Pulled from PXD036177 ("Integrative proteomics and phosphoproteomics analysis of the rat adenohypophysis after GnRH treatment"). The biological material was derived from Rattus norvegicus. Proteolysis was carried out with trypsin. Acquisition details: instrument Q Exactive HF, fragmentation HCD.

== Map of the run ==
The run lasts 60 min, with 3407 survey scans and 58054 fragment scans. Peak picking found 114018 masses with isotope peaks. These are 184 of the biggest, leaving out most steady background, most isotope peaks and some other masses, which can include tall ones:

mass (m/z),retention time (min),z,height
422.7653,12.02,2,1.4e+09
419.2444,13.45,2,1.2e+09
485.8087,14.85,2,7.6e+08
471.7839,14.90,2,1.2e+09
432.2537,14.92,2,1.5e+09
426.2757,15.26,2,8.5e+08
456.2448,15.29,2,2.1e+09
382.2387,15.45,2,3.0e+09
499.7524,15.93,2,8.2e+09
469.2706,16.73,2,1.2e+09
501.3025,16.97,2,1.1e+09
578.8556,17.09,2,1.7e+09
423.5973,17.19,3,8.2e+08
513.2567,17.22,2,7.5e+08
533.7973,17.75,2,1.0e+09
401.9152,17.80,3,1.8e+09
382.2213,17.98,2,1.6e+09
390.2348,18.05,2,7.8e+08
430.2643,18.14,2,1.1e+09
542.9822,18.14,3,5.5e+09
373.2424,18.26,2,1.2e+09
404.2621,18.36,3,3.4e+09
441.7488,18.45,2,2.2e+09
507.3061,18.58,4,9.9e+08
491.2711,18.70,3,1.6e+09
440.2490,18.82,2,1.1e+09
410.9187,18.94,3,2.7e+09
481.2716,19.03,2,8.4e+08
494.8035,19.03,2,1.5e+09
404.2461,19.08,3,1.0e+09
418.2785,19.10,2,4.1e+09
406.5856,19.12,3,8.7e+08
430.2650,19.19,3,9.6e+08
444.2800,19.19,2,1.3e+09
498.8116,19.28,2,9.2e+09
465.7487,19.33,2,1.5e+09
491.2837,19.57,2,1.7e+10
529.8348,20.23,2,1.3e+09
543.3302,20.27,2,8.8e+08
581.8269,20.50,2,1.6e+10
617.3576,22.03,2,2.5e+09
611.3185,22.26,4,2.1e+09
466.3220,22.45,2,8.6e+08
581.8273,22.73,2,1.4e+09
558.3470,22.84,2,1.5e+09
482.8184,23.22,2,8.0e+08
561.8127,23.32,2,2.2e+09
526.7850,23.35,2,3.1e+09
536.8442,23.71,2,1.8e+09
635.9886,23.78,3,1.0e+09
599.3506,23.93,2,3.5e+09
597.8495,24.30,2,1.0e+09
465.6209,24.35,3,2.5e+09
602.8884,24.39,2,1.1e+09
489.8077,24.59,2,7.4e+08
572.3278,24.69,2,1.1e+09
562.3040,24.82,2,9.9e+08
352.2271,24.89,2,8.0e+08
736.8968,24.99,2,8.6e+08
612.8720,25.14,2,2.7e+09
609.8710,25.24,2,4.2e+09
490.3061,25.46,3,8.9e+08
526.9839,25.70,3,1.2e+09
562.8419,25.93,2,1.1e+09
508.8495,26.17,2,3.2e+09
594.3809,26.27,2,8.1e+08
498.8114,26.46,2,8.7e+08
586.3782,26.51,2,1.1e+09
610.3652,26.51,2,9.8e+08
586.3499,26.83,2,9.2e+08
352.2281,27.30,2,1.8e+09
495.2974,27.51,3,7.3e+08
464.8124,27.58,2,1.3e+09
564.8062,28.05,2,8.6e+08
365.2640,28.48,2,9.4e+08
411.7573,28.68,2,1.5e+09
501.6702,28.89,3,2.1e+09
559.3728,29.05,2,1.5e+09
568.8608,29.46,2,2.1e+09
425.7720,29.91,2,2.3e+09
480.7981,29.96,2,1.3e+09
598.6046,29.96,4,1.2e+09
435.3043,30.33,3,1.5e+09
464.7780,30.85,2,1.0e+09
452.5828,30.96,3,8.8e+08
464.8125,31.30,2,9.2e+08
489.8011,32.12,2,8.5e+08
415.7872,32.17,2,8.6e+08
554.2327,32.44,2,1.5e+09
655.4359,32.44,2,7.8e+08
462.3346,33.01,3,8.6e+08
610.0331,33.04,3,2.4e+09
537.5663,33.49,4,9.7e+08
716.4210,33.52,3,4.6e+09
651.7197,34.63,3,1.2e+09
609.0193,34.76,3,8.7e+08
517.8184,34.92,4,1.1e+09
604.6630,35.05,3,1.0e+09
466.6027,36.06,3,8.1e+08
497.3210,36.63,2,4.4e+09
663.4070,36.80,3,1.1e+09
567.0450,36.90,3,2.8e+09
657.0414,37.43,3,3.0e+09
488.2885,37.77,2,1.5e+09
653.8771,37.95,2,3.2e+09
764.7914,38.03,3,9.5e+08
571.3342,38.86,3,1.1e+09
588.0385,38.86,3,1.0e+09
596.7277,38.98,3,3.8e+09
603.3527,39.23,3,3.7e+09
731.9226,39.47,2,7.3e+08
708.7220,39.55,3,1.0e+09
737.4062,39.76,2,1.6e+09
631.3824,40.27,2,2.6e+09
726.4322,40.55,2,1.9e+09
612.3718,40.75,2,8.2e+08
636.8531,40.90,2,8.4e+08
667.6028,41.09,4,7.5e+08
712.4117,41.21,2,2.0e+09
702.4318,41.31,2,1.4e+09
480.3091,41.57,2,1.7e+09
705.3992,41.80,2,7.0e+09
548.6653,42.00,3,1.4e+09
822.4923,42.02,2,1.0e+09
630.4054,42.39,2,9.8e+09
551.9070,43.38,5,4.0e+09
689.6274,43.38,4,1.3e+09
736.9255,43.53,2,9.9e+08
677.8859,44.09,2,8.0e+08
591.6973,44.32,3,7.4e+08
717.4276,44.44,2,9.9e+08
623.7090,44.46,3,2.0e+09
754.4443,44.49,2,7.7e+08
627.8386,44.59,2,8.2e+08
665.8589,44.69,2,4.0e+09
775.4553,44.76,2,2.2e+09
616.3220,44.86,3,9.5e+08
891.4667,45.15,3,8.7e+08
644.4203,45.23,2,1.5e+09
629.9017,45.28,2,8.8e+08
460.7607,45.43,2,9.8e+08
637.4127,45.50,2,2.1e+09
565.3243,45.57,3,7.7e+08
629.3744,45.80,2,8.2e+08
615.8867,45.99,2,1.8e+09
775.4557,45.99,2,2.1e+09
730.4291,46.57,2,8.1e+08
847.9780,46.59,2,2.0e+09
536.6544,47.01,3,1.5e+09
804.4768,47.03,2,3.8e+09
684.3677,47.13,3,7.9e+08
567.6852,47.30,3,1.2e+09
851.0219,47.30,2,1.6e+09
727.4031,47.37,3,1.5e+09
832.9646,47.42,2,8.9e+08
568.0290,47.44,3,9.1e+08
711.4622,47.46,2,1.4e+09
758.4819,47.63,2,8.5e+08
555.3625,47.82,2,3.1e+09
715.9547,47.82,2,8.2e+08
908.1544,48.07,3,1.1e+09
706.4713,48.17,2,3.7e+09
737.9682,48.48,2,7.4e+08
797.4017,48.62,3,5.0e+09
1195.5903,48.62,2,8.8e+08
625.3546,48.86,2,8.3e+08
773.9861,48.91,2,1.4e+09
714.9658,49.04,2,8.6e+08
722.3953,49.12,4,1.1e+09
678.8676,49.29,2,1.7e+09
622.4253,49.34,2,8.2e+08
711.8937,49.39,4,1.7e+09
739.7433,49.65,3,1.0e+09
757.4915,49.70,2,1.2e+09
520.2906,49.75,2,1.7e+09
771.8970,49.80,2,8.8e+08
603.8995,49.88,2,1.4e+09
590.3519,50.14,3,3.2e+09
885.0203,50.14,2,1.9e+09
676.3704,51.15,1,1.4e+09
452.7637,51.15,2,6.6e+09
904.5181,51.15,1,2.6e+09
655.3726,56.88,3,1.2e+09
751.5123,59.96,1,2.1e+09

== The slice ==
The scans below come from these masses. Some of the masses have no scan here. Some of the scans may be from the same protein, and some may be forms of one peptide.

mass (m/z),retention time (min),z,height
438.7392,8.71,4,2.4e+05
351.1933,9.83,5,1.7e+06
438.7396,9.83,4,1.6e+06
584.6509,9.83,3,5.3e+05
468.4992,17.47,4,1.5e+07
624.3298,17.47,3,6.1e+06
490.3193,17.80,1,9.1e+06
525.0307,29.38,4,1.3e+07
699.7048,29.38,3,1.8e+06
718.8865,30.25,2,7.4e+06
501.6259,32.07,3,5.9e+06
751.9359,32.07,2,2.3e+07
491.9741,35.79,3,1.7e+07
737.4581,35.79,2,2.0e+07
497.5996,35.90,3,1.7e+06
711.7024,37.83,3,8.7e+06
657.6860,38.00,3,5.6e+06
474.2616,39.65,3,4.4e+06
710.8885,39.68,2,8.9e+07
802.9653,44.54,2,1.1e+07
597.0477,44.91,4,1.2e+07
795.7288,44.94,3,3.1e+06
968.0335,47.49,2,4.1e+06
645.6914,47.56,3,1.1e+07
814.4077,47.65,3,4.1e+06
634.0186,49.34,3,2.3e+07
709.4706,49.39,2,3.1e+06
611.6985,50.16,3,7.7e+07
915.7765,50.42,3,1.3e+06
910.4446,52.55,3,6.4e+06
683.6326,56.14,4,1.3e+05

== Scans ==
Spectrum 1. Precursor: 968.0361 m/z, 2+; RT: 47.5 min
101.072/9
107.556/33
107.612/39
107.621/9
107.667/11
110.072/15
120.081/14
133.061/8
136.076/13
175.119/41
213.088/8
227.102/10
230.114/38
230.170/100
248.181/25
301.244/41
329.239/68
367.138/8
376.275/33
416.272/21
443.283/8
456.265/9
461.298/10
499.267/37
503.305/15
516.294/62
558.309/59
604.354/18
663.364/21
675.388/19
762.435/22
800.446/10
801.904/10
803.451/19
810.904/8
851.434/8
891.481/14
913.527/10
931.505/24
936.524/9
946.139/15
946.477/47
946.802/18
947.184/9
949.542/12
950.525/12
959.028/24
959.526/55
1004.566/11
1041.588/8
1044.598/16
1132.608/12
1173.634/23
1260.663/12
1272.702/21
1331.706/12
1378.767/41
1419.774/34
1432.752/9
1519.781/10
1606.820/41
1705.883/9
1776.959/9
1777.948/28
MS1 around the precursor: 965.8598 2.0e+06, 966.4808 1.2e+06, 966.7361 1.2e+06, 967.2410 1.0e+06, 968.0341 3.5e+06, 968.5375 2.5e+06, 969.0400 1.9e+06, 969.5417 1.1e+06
Peptide call: [+229.1629]-VSSTAQQIEVFPPFR - 99%
Protein: Nuclear pore membrane glycoprotein 210 (Nup210, P11654)
Peak identities: Q immonium 101.072 | F immonium 120.081 | y1 175.119 | tag ion 230.170 | a1 301.244 | b1 329.239 | b2 416.272 | y4-NH3 499.267 | b3 503.305 | y4 516.294 | b4 604.354 | y5 663.364 | b5 675.388 | y6 762.435 | b6 803.451 | y7 891.481 | b7 931.505 | precursor-H2O++ 959.028 | precursor-NH3++ 959.526 | y8 1004.566 | b8 1044.598 | y9 1132.608 | b9 1173.634 | y10 1260.663 | b10 1272.702 | y11 1331.706 | b11 1419.774 | y12 1432.752 | y13 1519.781 | y14 1606.820

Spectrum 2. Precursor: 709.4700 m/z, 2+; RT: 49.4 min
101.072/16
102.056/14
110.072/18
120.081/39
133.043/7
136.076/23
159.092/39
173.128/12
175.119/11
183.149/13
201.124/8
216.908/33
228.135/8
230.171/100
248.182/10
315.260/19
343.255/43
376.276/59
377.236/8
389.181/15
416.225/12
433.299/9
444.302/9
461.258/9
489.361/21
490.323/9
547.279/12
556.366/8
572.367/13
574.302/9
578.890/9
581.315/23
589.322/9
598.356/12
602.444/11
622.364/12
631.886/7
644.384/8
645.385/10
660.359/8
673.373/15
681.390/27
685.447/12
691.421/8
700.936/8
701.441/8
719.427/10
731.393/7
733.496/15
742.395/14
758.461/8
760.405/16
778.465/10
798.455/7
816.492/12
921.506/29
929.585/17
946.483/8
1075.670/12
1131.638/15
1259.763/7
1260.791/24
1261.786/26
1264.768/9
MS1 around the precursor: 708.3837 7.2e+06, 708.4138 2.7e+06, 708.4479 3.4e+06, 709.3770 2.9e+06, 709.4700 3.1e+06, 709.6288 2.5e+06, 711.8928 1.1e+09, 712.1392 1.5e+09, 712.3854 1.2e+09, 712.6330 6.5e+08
Peptide call: [+229.1629]-LTQIMLLK[+229.1629] - 90%
Protein: EFR3 homolog B (Efr3b, A0A8I5ZM57)
Peak identities: Q immonium 101.072 | tag ion 230.171 | a1 315.260 | b1 343.255 | y1 376.276 | b2 444.302 | y2 489.361 | b3 572.367 | y3 602.444 | b4 685.447 | y4 733.496 | b5 816.492 | b6 929.585 | y7 1075.670

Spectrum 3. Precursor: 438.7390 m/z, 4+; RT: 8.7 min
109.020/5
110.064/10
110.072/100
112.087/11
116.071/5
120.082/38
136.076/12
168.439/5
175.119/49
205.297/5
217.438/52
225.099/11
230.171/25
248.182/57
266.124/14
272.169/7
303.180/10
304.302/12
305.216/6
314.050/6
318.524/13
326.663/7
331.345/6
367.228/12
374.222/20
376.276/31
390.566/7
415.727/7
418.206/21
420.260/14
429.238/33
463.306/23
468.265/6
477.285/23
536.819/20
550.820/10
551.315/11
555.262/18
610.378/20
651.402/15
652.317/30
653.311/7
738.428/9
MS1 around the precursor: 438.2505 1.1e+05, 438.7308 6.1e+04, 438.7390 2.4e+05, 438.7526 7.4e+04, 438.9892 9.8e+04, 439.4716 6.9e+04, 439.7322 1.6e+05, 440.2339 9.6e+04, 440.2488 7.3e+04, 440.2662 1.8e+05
Peptide call: [+229.1629]-K[+229.1629]HDNFPHN[+0.9840]QR - 80%; alternatively [+229.1629]-K[+229.1629]HDNFPHNQ[+0.9840]R - 15%
The site of the modification is ambiguous.
Protein: Translin-associated protein X (Tsnax, Q9JHB5)
Peak identities, taking the likeliest candidate: H immonium 110.072 | R-NH3 immonium 112.087 | F immonium 120.082 | y1 175.119 | tag ion 230.171 | y2 303.180 | b4+++ 318.524 | y5++ 326.663 | y3 418.206 | b3++ 420.260 | b4++ 477.285 | b5++ 550.820 | y4 555.262 | y5 652.317

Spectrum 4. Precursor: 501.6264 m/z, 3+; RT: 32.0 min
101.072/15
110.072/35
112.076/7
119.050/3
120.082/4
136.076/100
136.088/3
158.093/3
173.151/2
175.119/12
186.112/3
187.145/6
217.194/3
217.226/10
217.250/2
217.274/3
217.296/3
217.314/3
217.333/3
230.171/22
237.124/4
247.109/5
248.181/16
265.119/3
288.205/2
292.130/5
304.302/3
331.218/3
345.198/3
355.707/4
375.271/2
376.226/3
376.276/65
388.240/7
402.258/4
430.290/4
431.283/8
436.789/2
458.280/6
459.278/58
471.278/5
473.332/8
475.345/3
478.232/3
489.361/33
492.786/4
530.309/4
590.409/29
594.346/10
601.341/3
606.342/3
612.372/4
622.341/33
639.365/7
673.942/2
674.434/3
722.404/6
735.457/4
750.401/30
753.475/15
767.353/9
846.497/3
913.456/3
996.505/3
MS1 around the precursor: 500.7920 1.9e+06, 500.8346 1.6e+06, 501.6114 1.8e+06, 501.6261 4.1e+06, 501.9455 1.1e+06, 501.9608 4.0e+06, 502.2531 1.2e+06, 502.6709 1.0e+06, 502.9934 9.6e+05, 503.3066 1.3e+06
Peptide call: [+229.1629]-TGAYQYTIK[+229.1629] - 99%
Protein: Nuclear pore membrane glycoprotein 210 (Nup210, P11654)
Peak identities: Q immonium 101.072 | Y immonium 136.076 | tag ion 230.171 | internal-YT-CO 237.124 | internal-YT-H2O 247.109 | internal-YT 265.119 | internal-YQ 292.130 | b1 331.218 | y1 376.276 | b2 388.240 | a3 431.283 | b3 459.278 | y2 489.361 | y3 590.409 | a4 594.346 | b4 622.341 | a5 722.404 | y4-H2O 735.457 | b5 750.401 | y4 753.475 | b6 913.456 | b7-H2O 996.505

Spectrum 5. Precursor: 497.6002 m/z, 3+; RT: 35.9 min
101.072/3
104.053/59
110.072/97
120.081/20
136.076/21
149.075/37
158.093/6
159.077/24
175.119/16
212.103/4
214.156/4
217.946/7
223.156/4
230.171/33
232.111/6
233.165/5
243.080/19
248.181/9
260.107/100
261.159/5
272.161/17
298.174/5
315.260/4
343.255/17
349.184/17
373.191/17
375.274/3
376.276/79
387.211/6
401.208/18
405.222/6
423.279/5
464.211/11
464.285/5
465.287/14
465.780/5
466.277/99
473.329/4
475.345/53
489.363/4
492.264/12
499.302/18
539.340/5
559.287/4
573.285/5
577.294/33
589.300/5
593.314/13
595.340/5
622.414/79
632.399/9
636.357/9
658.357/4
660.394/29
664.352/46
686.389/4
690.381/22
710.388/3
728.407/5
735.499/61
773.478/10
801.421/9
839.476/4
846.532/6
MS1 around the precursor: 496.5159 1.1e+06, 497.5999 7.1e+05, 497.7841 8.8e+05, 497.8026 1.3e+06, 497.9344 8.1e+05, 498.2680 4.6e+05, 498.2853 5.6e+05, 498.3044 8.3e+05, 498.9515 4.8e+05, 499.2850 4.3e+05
Peptide call: [+229.1629]-FDTAHILDSSR - 99%
Protein: URB2 ribosome biogenesis homolog (Urb2, D4AAN0)
Peak identities: H immonium 110.072 | F immonium 120.081 | y1-NH3 158.093 | y1 175.119 | tag ion 230.171 | y3 349.184 | b5++ 401.208 | y7-H2O++ 405.222 | y4 464.211 | b2 492.264 | y5-H2O 559.287 | y5 577.294 | b3 593.314 | a4 636.357 | b4 664.352 | y6 690.381

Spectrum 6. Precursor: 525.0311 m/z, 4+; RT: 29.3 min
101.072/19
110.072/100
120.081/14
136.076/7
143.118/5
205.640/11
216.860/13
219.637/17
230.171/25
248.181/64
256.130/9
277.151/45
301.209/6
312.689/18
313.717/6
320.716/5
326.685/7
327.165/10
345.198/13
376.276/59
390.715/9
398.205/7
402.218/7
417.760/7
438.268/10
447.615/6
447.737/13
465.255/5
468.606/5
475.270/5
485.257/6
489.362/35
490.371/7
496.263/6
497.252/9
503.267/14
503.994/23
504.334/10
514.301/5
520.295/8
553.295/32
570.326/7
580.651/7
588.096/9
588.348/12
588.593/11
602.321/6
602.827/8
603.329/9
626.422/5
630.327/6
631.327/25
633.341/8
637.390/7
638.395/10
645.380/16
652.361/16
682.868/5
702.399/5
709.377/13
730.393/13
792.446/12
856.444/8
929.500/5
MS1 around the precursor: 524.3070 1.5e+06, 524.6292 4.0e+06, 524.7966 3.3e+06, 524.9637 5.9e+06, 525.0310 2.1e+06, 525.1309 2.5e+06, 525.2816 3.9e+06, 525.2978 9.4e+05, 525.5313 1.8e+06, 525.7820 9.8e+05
Peptide call: [+229.1629]-AHDVQNPLHFGEM[+15.9949]K[+229.1629] - 98%
Protein: Nuclear pore membrane glycoprotein 210 (Nup210, P11654)
Peak identities: Q immonium 101.072 | H immonium 110.072 | F immonium 120.081 | b2++ 219.637 | tag ion 230.171 | b3++ 277.151 | b1 301.209 | b4++ 326.685 | y1 376.276 | b5++ 390.715 | b2 438.268 | b6++ 447.737 | y6-CH4SO++ 465.255 | b7++ 496.263 | y6++ 497.252 | b3 553.295 | y8-CH4SO++ 570.326 | y8++ 602.321 | y8++ isotope 602.827 | y8++ 2nd isotope 603.329 | y4-CH4SO 645.380 | b4 652.361 | y4 709.377 | y5-CH4SO 792.446 | y5 856.444

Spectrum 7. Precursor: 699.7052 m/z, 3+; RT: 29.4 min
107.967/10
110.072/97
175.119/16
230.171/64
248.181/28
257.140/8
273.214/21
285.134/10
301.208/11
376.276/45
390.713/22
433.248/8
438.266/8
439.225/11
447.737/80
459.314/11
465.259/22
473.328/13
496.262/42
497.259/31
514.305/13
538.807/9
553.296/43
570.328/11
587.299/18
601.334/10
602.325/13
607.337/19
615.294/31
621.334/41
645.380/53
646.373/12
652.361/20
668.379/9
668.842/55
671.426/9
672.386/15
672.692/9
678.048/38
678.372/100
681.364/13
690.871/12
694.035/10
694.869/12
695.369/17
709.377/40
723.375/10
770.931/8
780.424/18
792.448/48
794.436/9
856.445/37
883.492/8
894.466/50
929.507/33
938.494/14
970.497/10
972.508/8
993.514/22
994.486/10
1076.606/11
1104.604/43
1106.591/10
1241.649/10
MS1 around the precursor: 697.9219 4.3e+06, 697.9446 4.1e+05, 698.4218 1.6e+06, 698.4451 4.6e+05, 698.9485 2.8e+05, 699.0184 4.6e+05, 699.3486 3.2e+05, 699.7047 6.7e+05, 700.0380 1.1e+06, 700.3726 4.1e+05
Same neutral mass as scan 6, at another charge and at about the same time. Recurring here: that scan's b5++, b6++, b7++, y1, y4, y5, y6++ and y8++.
Peptide call: [+229.1629]-AHDVQNPLHFGEM[+15.9949]K[+229.1629] - 99%
Protein: Nuclear pore membrane glycoprotein 210 (Nup210, P11654)
Peak identities: H immonium 110.072 | tag ion 230.171 | internal-HF-CO 257.140 | a1 273.214 | internal-HF 285.134 | b1 301.208 | y1 376.276 | b5++ 390.713 | b2 438.266 | b6-NH3++ 439.225 | b6++ 447.737 | y2-CH4SO 459.314 | y6-CH4SO++ 465.259 | b7++ 496.262 | y6++ 497.259 | b3 553.296 | y8-CH4SO++ 570.328 | y8++ 602.325 | b9++ 621.334 | y4-CH4SO 645.380 | b4 652.361 | precursor-CH4SO+++ 678.372 | precursor-NH3+++ 694.035 | b10++ 694.869 | b10++ isotope 695.369 | y4 709.377 | b11++ 723.375 | b5 780.424 | y5-CH4SO 792.448 | y5 856.445 | b6 894.466 | y6-CH4SO 929.507 | y6 993.514 | a8 1076.606 | b8 1104.604 | y7 1106.591 | b9 1241.649

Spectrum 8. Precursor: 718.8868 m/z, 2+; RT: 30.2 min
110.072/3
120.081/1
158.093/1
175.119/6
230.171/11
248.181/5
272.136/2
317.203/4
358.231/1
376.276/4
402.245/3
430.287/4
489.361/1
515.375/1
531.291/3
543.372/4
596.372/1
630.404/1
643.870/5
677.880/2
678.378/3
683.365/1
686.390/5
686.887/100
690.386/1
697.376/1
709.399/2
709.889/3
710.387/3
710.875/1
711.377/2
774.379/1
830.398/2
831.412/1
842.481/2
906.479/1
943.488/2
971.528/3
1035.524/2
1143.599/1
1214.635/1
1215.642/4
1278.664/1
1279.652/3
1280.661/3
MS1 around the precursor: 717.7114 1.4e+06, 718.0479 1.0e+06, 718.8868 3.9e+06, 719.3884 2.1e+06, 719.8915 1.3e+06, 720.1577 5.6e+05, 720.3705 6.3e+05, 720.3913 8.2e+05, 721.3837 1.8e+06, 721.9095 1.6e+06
Peptide call: [+229.1629]-SLISM[+15.9949]EEINR - 99%
Protein: Translin-associated protein X (Tsnax, Q9JHB5)
Peak identities: y1-NH3 158.093 | y1 175.119 | tag ion 230.171 | y2-NH3 272.136 | b1 317.203 | y3 402.245 | b2 430.287 | a3 515.375 | y4 531.291 | b3 543.372 | b4 630.404 | precursor-CH4SO++ 686.887 | y7-CH4SO 830.398 | b6-CH4SO 842.481 | b6 906.479 | y8-CH4SO 943.488 | b7-CH4SO 971.528 | b7 1035.524

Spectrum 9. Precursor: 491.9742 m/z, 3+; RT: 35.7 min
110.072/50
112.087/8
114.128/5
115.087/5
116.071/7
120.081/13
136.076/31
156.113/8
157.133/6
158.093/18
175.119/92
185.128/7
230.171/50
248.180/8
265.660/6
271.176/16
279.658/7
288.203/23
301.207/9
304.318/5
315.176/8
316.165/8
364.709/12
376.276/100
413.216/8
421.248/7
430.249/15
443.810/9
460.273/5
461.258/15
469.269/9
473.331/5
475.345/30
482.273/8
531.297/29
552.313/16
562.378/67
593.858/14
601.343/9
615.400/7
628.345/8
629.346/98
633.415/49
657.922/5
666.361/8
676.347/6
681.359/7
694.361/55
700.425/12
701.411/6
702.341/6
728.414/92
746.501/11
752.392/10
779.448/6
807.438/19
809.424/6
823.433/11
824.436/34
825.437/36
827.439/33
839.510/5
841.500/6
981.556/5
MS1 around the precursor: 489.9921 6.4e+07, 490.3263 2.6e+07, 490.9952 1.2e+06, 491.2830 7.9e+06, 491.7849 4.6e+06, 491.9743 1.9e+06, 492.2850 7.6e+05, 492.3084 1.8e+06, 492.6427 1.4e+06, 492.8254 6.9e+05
Peptide call: [+229.1629]-SGSPAVLASVK[+229.1629] - 99%
Protein: Nuclear pore membrane glycoprotein 210 (Nup210, P11654)
Peak identities: tag ion 230.171 | y1 376.276 | b3 461.258 | y2 475.345 | y3 562.378 | y4-H2O 615.400 | b5 629.346 | y4 633.415 | a6 700.425 | b6 728.414 | y5 746.501 | b7 841.500 | b9-H2O 981.556

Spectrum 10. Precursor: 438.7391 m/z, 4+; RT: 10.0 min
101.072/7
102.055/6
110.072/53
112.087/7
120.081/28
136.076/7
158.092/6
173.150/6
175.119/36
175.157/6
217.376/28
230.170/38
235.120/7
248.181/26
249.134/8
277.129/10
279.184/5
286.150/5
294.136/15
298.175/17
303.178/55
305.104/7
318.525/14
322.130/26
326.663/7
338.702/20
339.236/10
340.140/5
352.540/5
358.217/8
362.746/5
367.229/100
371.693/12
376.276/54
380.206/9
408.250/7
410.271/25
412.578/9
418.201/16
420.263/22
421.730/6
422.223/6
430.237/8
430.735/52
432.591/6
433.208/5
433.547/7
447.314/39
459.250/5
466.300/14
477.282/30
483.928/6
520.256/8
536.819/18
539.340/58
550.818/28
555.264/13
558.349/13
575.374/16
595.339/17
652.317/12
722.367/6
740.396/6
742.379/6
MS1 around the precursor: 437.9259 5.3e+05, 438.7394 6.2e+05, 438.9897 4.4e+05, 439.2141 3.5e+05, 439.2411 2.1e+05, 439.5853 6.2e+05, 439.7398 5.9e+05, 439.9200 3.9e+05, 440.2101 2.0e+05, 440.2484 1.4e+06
Peptide call: [+229.1629]-K[+229.1629]HDNFPHN[+0.9840]QR - 98%
Protein: Translin-associated protein X (Tsnax, Q9JHB5)
Peak identities: Q immonium 101.072 | H immonium 110.072 | R-NH3 immonium 112.087 | F immonium 120.081 | y1-NH3 158.092 | y1 175.119 | tag ion 230.170 | y2-NH3 286.150 | y2 303.178 | b4+++ 318.525 | y5++ 326.663 | b2++ 362.746 | y3 418.201 | b3++ 420.263 | b4++ 477.282 | b8+++ 483.928 | b5++ 550.818 | y4 555.264 | y5 652.317

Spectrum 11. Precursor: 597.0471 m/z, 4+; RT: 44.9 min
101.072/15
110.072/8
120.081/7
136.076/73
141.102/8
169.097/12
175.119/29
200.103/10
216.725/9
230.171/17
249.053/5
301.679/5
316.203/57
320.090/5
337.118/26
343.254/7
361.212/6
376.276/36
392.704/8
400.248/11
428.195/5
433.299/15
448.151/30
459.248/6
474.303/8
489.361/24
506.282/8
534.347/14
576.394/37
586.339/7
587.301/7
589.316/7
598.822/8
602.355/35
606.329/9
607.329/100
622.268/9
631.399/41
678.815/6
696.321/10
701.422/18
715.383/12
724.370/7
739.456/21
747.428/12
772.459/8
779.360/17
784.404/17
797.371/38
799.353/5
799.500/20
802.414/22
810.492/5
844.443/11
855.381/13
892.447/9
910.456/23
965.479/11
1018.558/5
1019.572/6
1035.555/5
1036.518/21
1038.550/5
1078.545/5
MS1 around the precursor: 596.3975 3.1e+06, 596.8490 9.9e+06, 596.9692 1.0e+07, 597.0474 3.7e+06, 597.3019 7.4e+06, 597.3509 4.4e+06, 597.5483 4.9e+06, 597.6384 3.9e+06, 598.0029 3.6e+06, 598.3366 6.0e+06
Peptide call: [+229.1629]-MLQVAQELSGEDMHQFHR - 90%
Protein: Translin-associated protein X (Tsnax, Q9JHB5)
Peak identities: Q immonium 101.072 | H immonium 110.072 | F immonium 120.081 | y1 175.119 | tag ion 230.171 | b1 361.212 | y3 459.248 | b2 474.303 | y4 587.301 | b3 602.355 | y10++ 622.268 | y11++ 678.815 | b4 701.422 | y5 724.370 | b5 772.459

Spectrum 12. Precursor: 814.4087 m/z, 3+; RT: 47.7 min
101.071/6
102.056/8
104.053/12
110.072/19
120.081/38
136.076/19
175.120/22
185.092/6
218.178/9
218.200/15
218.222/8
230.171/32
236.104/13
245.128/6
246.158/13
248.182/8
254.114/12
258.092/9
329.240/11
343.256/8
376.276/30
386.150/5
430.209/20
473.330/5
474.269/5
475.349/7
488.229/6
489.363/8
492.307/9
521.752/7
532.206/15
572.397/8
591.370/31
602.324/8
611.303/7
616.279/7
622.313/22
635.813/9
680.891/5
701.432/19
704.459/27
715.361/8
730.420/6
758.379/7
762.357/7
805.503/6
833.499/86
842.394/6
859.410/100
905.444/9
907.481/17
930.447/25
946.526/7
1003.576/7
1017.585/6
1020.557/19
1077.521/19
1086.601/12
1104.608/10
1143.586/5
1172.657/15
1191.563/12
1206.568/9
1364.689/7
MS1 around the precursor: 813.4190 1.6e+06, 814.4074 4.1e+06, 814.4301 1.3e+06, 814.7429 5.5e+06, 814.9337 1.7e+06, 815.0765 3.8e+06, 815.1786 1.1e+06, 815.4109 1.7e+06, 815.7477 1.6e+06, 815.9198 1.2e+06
Peptide call: [+229.1629]-VYVIEPSSMEFAPC[+57.0215]QVEAR - 99%
Protein: Nuclear pore membrane glycoprotein 210 (Nup210, P11654)
Peak identities: Q immonium 101.071 | E immonium 102.056 | M immonium 104.053 | F immonium 120.081 | Y immonium 136.076 | y1 175.120 | internal-PS 185.092 | tag ion 230.171 | y2 246.158 | internal-PC[+57.0215] 258.092 | b1 329.240 | internal-PC[+57.0215]Q 386.150 | y7++ 430.209 | y4 474.269 | b2 492.307 | internal-PSSME 532.206 | b3 591.370 | y5 602.324 | b4 704.459 | y6 762.357 | a5 805.503 | b5 833.499 | y7-NH3 842.394 | y7 859.410 | y8 930.447 | b7 1017.585 | y9 1077.521 | b8-H2O 1086.601 | b8 1104.608 | y10 1206.568 | b10 1364.689

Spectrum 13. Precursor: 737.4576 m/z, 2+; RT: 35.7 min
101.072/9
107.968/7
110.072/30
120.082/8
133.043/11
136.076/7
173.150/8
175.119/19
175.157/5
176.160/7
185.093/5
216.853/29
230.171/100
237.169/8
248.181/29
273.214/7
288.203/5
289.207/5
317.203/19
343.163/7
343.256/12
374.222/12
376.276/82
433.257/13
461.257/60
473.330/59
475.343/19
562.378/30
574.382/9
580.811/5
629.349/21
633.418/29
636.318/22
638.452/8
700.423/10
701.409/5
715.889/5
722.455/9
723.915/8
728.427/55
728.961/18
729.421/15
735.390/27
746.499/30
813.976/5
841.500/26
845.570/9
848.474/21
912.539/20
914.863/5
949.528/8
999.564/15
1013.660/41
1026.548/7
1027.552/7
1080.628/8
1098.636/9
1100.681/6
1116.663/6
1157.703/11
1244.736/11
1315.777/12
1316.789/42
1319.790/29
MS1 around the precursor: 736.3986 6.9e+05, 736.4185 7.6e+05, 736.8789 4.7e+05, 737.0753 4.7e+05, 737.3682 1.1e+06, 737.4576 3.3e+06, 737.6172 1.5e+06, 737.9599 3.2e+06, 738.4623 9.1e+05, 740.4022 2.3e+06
The same neutral mass as scan 9, in a different charge state and at about the same time. Recurring here: scan 9's b5, b6, b7, y1, y2, y3, y4 and y5.
Peptide call: [+229.1629]-SGSPAVLASVK[+229.1629] - 99%
Protein: Nuclear pore membrane glycoprotein 210 (Nup210, P11654)
Peak identities: internal-SP 185.093 | tag ion 230.171 | a1 289.207 | b1 317.203 | b2 374.222 | y1 376.276 | a3 433.257 | b3 461.257 | y2 475.343 | y3 562.378 | b5 629.349 | y4 633.418 | a6 700.423 | b6 728.427 | y5 746.499 | b7 841.500 | y6 845.570 | b8 912.539 | b9 999.564 | y8 1013.660 | b10-H2O 1080.628 | b10 1098.636 | y9 1100.681 | y10 1157.703

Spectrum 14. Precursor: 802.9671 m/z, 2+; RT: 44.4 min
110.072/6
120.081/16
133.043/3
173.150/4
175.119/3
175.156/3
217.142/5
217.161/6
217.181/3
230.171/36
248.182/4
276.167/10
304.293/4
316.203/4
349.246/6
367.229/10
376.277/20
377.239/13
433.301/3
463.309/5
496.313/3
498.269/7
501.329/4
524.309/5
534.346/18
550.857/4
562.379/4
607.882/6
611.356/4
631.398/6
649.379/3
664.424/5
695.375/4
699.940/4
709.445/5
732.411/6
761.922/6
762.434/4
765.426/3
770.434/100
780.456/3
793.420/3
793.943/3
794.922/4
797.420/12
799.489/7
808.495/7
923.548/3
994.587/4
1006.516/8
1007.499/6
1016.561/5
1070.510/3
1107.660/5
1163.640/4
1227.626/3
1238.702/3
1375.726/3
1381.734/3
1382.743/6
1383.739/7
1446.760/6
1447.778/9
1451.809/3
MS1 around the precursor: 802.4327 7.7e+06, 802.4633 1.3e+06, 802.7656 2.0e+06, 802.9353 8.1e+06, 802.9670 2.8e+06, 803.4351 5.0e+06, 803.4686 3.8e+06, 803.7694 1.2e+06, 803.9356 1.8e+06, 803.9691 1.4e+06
Peptide call: [+229.1629]-HMLADVFSVK[+229.1629] - 98%
Protein: Translin-associated protein X (Tsnax, Q9JHB5)
Peak identities: H immonium 110.072 | F immonium 120.081 | tag ion 230.171 | b1 367.229 | y1 376.277 | b2 498.269 | y3 562.379 | b3 611.356 | y4 709.445 | b5 797.420 | y6 923.548 | y7 994.587 | y8 1107.660 | y9 1238.702

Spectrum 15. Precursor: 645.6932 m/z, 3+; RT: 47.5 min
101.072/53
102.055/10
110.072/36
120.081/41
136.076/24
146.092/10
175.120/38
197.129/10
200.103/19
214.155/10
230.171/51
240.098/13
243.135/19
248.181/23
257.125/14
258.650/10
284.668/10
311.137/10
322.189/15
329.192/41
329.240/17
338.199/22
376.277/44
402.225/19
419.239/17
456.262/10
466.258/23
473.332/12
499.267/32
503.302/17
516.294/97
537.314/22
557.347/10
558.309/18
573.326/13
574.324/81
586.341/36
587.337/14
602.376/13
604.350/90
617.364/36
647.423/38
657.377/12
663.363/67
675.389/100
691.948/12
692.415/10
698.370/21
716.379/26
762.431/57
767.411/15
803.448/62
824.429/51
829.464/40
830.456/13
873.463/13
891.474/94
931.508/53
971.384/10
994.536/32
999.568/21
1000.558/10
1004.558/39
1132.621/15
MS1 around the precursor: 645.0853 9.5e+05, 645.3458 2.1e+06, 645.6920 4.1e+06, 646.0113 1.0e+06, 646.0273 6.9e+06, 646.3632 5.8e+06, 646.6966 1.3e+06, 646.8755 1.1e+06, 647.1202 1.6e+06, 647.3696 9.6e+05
Same neutral mass as scan 1, in a different charge state and at about the same time. Shared peaks include scan 1's b7, y1, y4, y5, y6, y7, y8 and y9.
Peptide call: [+229.1629]-VSSTAQQIEVFPPFR - 99%
Protein: Nuclear pore membrane glycoprotein 210 (Nup210, P11654)
Peak identities: Q immonium 101.072 | E immonium 102.055 | F immonium 120.081 | y1 175.120 | internal-AQ 200.103 | tag ion 230.171 | internal-IE 243.135 | internal-QQ 257.125 | y4++ 258.650 | y2 322.189 | b1 329.240 | y3 419.239 | y4-NH3 499.267 | b3 503.302 | y4 516.294 | b4-H2O 586.341 | b4 604.350 | b5-H2O 657.377 | y5 663.363 | b5 675.389 | y6 762.431 | b6 803.448 | y7-H2O 873.463 | y7 891.474 | b7 931.508 | y8 1004.558 | y9 1132.621

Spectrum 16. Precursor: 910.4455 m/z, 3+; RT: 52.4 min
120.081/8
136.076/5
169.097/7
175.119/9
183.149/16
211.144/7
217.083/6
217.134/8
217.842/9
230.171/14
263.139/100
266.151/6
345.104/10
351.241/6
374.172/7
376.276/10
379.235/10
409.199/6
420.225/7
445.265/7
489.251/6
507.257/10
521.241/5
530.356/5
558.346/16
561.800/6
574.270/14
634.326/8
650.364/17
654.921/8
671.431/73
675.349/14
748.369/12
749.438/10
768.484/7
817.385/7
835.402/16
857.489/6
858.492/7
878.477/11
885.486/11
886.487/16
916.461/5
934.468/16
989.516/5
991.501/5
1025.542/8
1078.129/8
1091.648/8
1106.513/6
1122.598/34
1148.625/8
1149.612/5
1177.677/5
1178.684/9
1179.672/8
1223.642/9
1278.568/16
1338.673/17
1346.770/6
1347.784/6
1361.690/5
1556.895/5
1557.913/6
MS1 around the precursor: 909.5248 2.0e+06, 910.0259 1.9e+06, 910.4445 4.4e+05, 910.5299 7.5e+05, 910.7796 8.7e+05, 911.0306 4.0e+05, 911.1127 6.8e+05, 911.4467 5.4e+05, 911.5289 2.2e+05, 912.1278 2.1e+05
Peptide call: [+229.1629]-MC[+57.0215]INSVGN[+0.9840]GDIDTPFEVSQFLR - 98%
Protein: Translin-associated protein X (Tsnax, Q9JHB5)
Peak identities: F immonium 120.081 | y1 175.119 | tag ion 230.171 | internal-GN[+0.9840]GD 345.104 | internal-PFE 374.172 | b2 521.241 | y9++ 561.800 | b3 634.326 | y5 650.364 | b4 748.369 | y6 749.438 | b5-H2O 817.385 | b5 835.402 | y7 878.477 | b6-H2O 916.461 | b6 934.468 | b7 991.501 | y8 1025.542 | b8 1106.513 | y9 1122.598 | y10 1223.642 | b10 1278.568 | y11 1338.673

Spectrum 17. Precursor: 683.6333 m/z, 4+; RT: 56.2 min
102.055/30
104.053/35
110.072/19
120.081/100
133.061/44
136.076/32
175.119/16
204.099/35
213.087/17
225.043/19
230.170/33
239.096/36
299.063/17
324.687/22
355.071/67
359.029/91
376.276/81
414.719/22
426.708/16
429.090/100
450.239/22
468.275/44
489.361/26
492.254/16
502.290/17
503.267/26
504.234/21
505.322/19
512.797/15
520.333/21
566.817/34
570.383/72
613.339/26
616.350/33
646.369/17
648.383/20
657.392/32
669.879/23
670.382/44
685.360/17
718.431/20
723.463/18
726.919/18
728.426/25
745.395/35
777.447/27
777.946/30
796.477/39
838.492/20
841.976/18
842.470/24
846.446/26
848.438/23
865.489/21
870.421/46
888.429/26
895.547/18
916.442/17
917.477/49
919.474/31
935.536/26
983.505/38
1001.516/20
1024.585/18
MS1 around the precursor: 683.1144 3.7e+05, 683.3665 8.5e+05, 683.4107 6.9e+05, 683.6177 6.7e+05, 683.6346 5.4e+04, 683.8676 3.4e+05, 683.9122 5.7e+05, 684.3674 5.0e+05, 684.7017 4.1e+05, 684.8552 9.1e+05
Peptide call: [+229.1629]-LLNPEVEAEQILMSPN[+0.9840]SFIK[+229.1629] - 90%
Protein: Nuclear pore membrane glycoprotein 210 (Nup210, P11654)
Peak identities: E immonium 102.055 | M immonium 104.053 | F immonium 120.081 | tag ion 230.170 | y1 376.276 | y6++ 468.275 | y2 489.361 | b3 570.383 | y4 723.463 | b5 796.477 | y5 838.492 | b6 895.547 | y6 935.536 | b7 1024.585

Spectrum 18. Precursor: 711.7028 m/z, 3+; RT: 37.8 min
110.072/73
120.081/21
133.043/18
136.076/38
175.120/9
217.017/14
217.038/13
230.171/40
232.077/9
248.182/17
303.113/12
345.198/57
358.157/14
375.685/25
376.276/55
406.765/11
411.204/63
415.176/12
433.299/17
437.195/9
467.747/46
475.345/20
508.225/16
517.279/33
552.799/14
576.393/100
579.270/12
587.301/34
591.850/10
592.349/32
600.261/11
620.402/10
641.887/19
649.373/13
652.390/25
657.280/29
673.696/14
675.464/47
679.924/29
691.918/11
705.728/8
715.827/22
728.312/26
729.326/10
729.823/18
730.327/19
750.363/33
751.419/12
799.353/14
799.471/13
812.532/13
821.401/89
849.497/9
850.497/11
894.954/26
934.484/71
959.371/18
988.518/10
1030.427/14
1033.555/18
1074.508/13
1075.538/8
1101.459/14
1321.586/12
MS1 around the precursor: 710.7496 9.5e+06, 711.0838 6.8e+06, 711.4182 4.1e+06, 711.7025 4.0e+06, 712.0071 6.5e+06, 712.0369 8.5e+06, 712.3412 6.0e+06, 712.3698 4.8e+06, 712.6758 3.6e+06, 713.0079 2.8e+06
Peptide call: [+229.1629]-DPPLFC[+57.0215]DC[+57.0215]SHVTVK[+229.1629] - 99%
Protein: STAM-binding protein (Stambp, Q8R424)
Peak identities: H immonium 110.072 | F immonium 120.081 | C(cam) immonium 133.043 | tag ion 230.171 | b1 345.198 | y1 376.276 | y5++ 406.765 | y2 475.345 | y3 576.393 | b4 652.390 | y4 675.464 | b10++ 729.823 | internal-PPLFC[+57.0215]D 730.327 | b5 799.471 | y5 812.532 | y13++ 894.954 | b7 1074.508 | b9 1321.586

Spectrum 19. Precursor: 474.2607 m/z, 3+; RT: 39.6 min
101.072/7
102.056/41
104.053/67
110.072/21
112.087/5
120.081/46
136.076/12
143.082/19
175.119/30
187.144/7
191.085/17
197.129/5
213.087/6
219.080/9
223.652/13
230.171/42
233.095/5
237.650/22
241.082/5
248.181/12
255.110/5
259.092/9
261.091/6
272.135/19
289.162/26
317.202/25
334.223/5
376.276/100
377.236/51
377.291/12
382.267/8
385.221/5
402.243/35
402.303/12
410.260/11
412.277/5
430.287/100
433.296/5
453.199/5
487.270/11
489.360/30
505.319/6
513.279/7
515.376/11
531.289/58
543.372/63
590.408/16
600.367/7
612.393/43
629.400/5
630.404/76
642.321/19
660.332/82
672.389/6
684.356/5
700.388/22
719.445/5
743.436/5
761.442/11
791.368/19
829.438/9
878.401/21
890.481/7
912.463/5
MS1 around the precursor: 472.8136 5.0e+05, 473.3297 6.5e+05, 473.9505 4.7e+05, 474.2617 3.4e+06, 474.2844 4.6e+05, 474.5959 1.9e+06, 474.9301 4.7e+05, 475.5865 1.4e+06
Compared with scan 8, this peptide measures about 16.00 Da lighter. Recurring here: that scan's b1, b2, b3, b4, y1, y3 and y4. Shifted by that mass: that scan's b6 to 890.481.
Peptide call: [+229.1629]-SLISMEEINR - 99%
Protein: Translin-associated protein X (Tsnax, Q9JHB5)
Peak identities: E immonium 102.056 | M immonium 104.053 | R-NH3 immonium 112.087 | y1 175.119 | internal-SM-CO 191.085 | internal-SM 219.080 | tag ion 230.171 | internal-ME-CO 233.095 | internal-EE-H2O 241.082 | internal-EE 259.092 | internal-ME 261.091 | y2-NH3 272.135 | y2 289.162 | b1 317.202 | y3-NH3 385.221 | y3 402.243 | b2-H2O 412.277 | b2 430.287 | y4-H2O 513.279 | a3 515.376 | y4 531.289 | b3 543.372 | b4-H2O 612.393 | b4 630.404 | y5-H2O 642.321 | y5 660.332 | b5-H2O 743.436 | b5 761.442 | y6 791.368 | y7 878.401 | b6 890.481

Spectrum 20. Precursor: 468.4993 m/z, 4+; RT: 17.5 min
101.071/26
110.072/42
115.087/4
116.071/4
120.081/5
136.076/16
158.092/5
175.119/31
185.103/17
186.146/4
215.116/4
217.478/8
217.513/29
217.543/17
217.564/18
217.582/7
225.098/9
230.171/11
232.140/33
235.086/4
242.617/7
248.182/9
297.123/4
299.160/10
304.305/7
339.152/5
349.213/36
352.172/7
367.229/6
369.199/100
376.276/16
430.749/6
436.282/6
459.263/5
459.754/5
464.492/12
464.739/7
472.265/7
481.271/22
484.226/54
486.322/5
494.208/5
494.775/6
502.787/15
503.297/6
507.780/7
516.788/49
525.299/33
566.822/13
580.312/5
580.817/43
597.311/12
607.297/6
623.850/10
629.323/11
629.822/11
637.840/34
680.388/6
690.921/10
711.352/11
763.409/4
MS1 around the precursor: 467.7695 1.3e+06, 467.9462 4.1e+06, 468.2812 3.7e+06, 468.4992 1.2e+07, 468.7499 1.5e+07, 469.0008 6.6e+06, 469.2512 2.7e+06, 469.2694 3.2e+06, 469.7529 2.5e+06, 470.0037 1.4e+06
Peptide call: [+229.1629]-VRPDYTAQNLDHGR - 99%
Protein: SplA/ryanodine receptor domain and SOCS box containing 3 (Mrps34, D4ABM5)
Peak identities: Q immonium 101.071 | H immonium 110.072 | Y immonium 136.076 | y1-NH3 158.092 | y1 175.119 | y3++ 185.103 | y2-NH3 215.116 | tag ion 230.171 | y2 232.140 | y4++ 242.617 | y5++ 299.160 | b4++ 349.213 | y3-NH3 352.172 | y3 369.199 | b5++ 430.749 | b6-H2O++ 472.265 | b6++ 481.271 | y4 484.226 | b7-H2O++ 507.780 | b7++ 516.788 | b8++ 580.817 | y5 597.311 | b9-NH3++ 629.323 | b9-NH3++ isotope 629.822 | b9++ 637.840 | b4-NH3 680.388 | y6 711.352

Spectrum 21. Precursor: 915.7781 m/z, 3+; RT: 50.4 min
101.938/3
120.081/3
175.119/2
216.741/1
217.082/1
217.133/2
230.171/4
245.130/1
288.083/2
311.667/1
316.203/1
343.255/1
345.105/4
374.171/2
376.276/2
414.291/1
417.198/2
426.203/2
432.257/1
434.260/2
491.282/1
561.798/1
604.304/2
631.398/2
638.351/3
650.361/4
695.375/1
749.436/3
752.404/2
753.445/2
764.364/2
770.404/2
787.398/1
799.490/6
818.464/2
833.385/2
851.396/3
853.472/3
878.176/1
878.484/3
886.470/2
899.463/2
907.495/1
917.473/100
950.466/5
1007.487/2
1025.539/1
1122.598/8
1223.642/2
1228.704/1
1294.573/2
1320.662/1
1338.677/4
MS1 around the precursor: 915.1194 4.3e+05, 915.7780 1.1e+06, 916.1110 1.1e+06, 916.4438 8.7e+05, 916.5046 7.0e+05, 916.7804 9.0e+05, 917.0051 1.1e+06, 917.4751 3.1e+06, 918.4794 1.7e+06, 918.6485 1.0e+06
Relative to scan 16, this peptide measures about 16.00 Da heavier. Shared peaks include that scan's y5, y6, y7, y8, y9, y9++, y10 and y11. Shifted by that mass: scan 16's b4 to 764.364, b5 to 851.396, b6 to 950.466, b7 to 1007.487, b10 to 1294.573.
Peptide call: [+229.1629]-M[+15.9949]C[+57.0215]INSVGN[+0.9840]GDIDTPFEVSQFLR - 90%
Protein: Translin-associated protein X (Tsnax, Q9JHB5)
Peak identities: F immonium 120.081 | y1 175.119 | tag ion 230.171 | internal-N[+0.9840]GD 288.083 | internal-GN[+0.9840]GD 345.105 | internal-PFE 374.171 | y9++ 561.798 | y5 650.361 | y6 749.436 | b4 764.364 | b5-CH4SO 787.398 | b5-H2O 833.385 | b5 851.396 | y7 878.484 | b6-CH4SO 886.470 | b6 950.466 | b7 1007.487 | y8 1025.539 | y9 1122.598 | y10 1223.642 | b10 1294.573 | y11-H2O 1320.662 | y11 1338.677

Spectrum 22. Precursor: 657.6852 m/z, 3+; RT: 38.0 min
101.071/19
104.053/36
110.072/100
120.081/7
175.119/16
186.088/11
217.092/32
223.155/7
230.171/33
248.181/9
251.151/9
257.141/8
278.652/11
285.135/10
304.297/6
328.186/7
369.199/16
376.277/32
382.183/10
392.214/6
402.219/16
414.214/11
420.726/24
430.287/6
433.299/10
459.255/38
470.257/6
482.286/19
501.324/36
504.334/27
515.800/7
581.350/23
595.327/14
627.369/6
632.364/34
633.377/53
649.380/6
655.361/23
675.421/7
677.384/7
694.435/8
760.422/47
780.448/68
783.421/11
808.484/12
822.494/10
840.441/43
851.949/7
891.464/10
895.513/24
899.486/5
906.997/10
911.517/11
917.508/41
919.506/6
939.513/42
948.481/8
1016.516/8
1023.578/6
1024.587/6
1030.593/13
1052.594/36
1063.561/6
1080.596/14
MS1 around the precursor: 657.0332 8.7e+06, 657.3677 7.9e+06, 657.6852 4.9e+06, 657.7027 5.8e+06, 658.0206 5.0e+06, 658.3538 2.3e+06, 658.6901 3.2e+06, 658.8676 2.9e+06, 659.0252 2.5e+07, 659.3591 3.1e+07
Peptide call: [+229.1629]-VTAMQMGQSNLVLGHR - 90%
Protein: Nuclear pore membrane glycoprotein 210 (Nup210, P11654)
Peak identities: Q immonium 101.071 | M immonium 104.053 | H immonium 110.072 | y1 175.119 | tag ion 230.171 | y3 369.199 | b2 430.287 | y4 482.286 | b3 501.324 | y5 581.350 | b4 632.364 | y6 694.435 | b5 760.422 | y7 808.484 | b6 891.464 | y8 895.513 | b7 948.481 | y9 1023.578 | y9 isotope 1024.587 | y10-NH3 1063.561 | y10 1080.596
Probably mixed in: [+229.1629]-GDGPVQGVIHFEQK[+229.1629] [z=3] - y1 376.277 | b2 402.219 | y2 504.334 | y3 633.377 | b5 655.361 | y4 780.448 | b6 783.421 | b7 840.441 | y5 917.508 | b8 939.513 | y6 1030.593 | b9 1052.594

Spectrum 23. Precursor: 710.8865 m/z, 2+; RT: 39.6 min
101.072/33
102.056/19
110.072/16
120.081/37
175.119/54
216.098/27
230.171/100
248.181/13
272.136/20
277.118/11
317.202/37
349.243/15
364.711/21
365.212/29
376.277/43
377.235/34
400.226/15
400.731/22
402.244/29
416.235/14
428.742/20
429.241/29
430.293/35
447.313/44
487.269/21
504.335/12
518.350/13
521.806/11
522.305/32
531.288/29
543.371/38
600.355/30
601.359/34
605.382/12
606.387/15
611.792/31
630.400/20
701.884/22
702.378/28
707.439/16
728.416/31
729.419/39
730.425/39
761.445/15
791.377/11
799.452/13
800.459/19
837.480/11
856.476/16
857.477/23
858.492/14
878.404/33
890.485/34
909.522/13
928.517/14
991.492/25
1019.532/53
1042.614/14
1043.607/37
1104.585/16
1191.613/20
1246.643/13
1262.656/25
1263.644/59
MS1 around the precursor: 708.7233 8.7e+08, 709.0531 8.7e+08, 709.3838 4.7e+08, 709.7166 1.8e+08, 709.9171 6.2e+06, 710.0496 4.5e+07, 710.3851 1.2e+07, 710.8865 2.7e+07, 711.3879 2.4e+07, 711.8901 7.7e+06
The same neutral mass as scan 19, at another charge and at about the same time. The peaks in common include that scan's b4, b5, b6, y1, y3, y4, y6 and y7.
Peptide call: [+229.1629]-SLISMEEINR - 99%
Protein: Translin-associated protein X (Tsnax, Q9JHB5)
Peak identities: E immonium 102.056 | y1 175.119 | tag ion 230.171 | y2-NH3 272.136 | b1 317.202 | y3 402.244 | b2 430.293 | y4 531.288 | b3 543.371 | b4 630.400 | precursor-H2O++ 701.884 | precursor-NH3++ 702.378 | b5 761.445 | y6 791.377 | y7 878.404 | b6 890.485 | y8 991.492 | b7 1019.532 | y9 1104.585 | b9 1246.643

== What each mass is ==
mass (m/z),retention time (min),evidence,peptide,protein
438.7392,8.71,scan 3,[+229.1629]-K[+229.1629]HDNFPHN[+0.9840]QR (site uncertain),Tsnax
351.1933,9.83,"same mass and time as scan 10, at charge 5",[+229.1629]-K[+229.1629]HDNFPHN[+0.9840]QR,Tsnax
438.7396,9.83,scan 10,[+229.1629]-K[+229.1629]HDNFPHN[+0.9840]QR,Tsnax
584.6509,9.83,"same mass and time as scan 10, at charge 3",[+229.1629]-K[+229.1629]HDNFPHN[+0.9840]QR,Tsnax
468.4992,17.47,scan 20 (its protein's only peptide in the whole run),[+229.1629]-VRPDYTAQNLDHGR,Mrps34 (rests on one peptide)
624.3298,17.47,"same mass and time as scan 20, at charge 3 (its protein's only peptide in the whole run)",[+229.1629]-VRPDYTAQNLDHGR,Mrps34 (rests on one peptide)
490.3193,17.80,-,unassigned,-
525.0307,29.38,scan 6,[+229.1629]-AHDVQNPLHFGEM[+15.9949]K[+229.1629],Nup210
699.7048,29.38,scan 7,[+229.1629]-AHDVQNPLHFGEM[+15.9949]K[+229.1629],Nup210
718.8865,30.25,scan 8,[+229.1629]-SLISM[+15.9949]EEINR,Tsnax
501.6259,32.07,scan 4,[+229.1629]-TGAYQYTIK[+229.1629],Nup210
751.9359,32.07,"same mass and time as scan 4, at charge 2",[+229.1629]-TGAYQYTIK[+229.1629],Nup210
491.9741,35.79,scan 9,[+229.1629]-SGSPAVLASVK[+229.1629],Nup210
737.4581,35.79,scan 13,[+229.1629]-SGSPAVLASVK[+229.1629],Nup210
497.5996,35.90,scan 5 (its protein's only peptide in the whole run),[+229.1629]-FDTAHILDSSR,Urb2 (rests on one peptide)
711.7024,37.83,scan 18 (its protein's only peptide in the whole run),[+229.1629]-DPPLFC[+57.0215]DC[+57.0215]SHVTVK[+229.1629],Stambp (rests on one peptide)
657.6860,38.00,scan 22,[+229.1629]-VTAMQMGQSNLVLGHR,Nup210
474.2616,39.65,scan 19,[+229.1629]-SLISMEEINR,Tsnax
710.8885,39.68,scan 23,[+229.1629]-SLISMEEINR,Tsnax
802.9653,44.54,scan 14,[+229.1629]-HMLADVFSVK[+229.1629],Tsnax
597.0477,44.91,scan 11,[+229.1629]-MLQVAQELSGEDMHQFHR,Tsnax
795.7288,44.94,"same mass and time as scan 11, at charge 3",[+229.1629]-MLQVAQELSGEDMHQFHR,Tsnax
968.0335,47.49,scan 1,[+229.1629]-VSSTAQQIEVFPPFR,Nup210
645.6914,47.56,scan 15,[+229.1629]-VSSTAQQIEVFPPFR,Nup210
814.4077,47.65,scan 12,[+229.1629]-VYVIEPSSMEFAPC[+57.0215]QVEAR,Nup210
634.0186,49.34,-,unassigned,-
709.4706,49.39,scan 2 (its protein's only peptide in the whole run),[+229.1629]-LTQIMLLK[+229.1629],Efr3b (rests on one peptide)
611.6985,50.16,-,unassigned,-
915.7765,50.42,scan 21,[+229.1629]-M[+15.9949]C[+57.0215]INSVGN[+0.9840]GDIDTPFEVSQFLR,Tsnax
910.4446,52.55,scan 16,[+229.1629]-MC[+57.0215]INSVGN[+0.9840]GDIDTPFEVSQFLR,Tsnax
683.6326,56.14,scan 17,[+229.1629]-LLNPEVEAEQILMSPN[+0.9840]SFIK[+229.1629],Nup210

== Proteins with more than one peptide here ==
- Scans 1, 4, 6, 7, 9, 12, 13, 15, 17 and 22: 7 peptides of Nuclear pore membrane glycoprotein 210 (Nup210, P11654). These scans cover residues 310-325, 469-477, 516-548, 1068-1082, 1288-1307 and 1725-1735 of its 1886 residues.
- Scans 3, 8, 10, 11, 14, 16, 19, 21 and 23: 5 peptides of Translin-associated protein X (Tsnax, Q9JHB5). These scans cover residues 14-23, 101-118, 141-150, 201-222 and 270-279 of its 290 residues.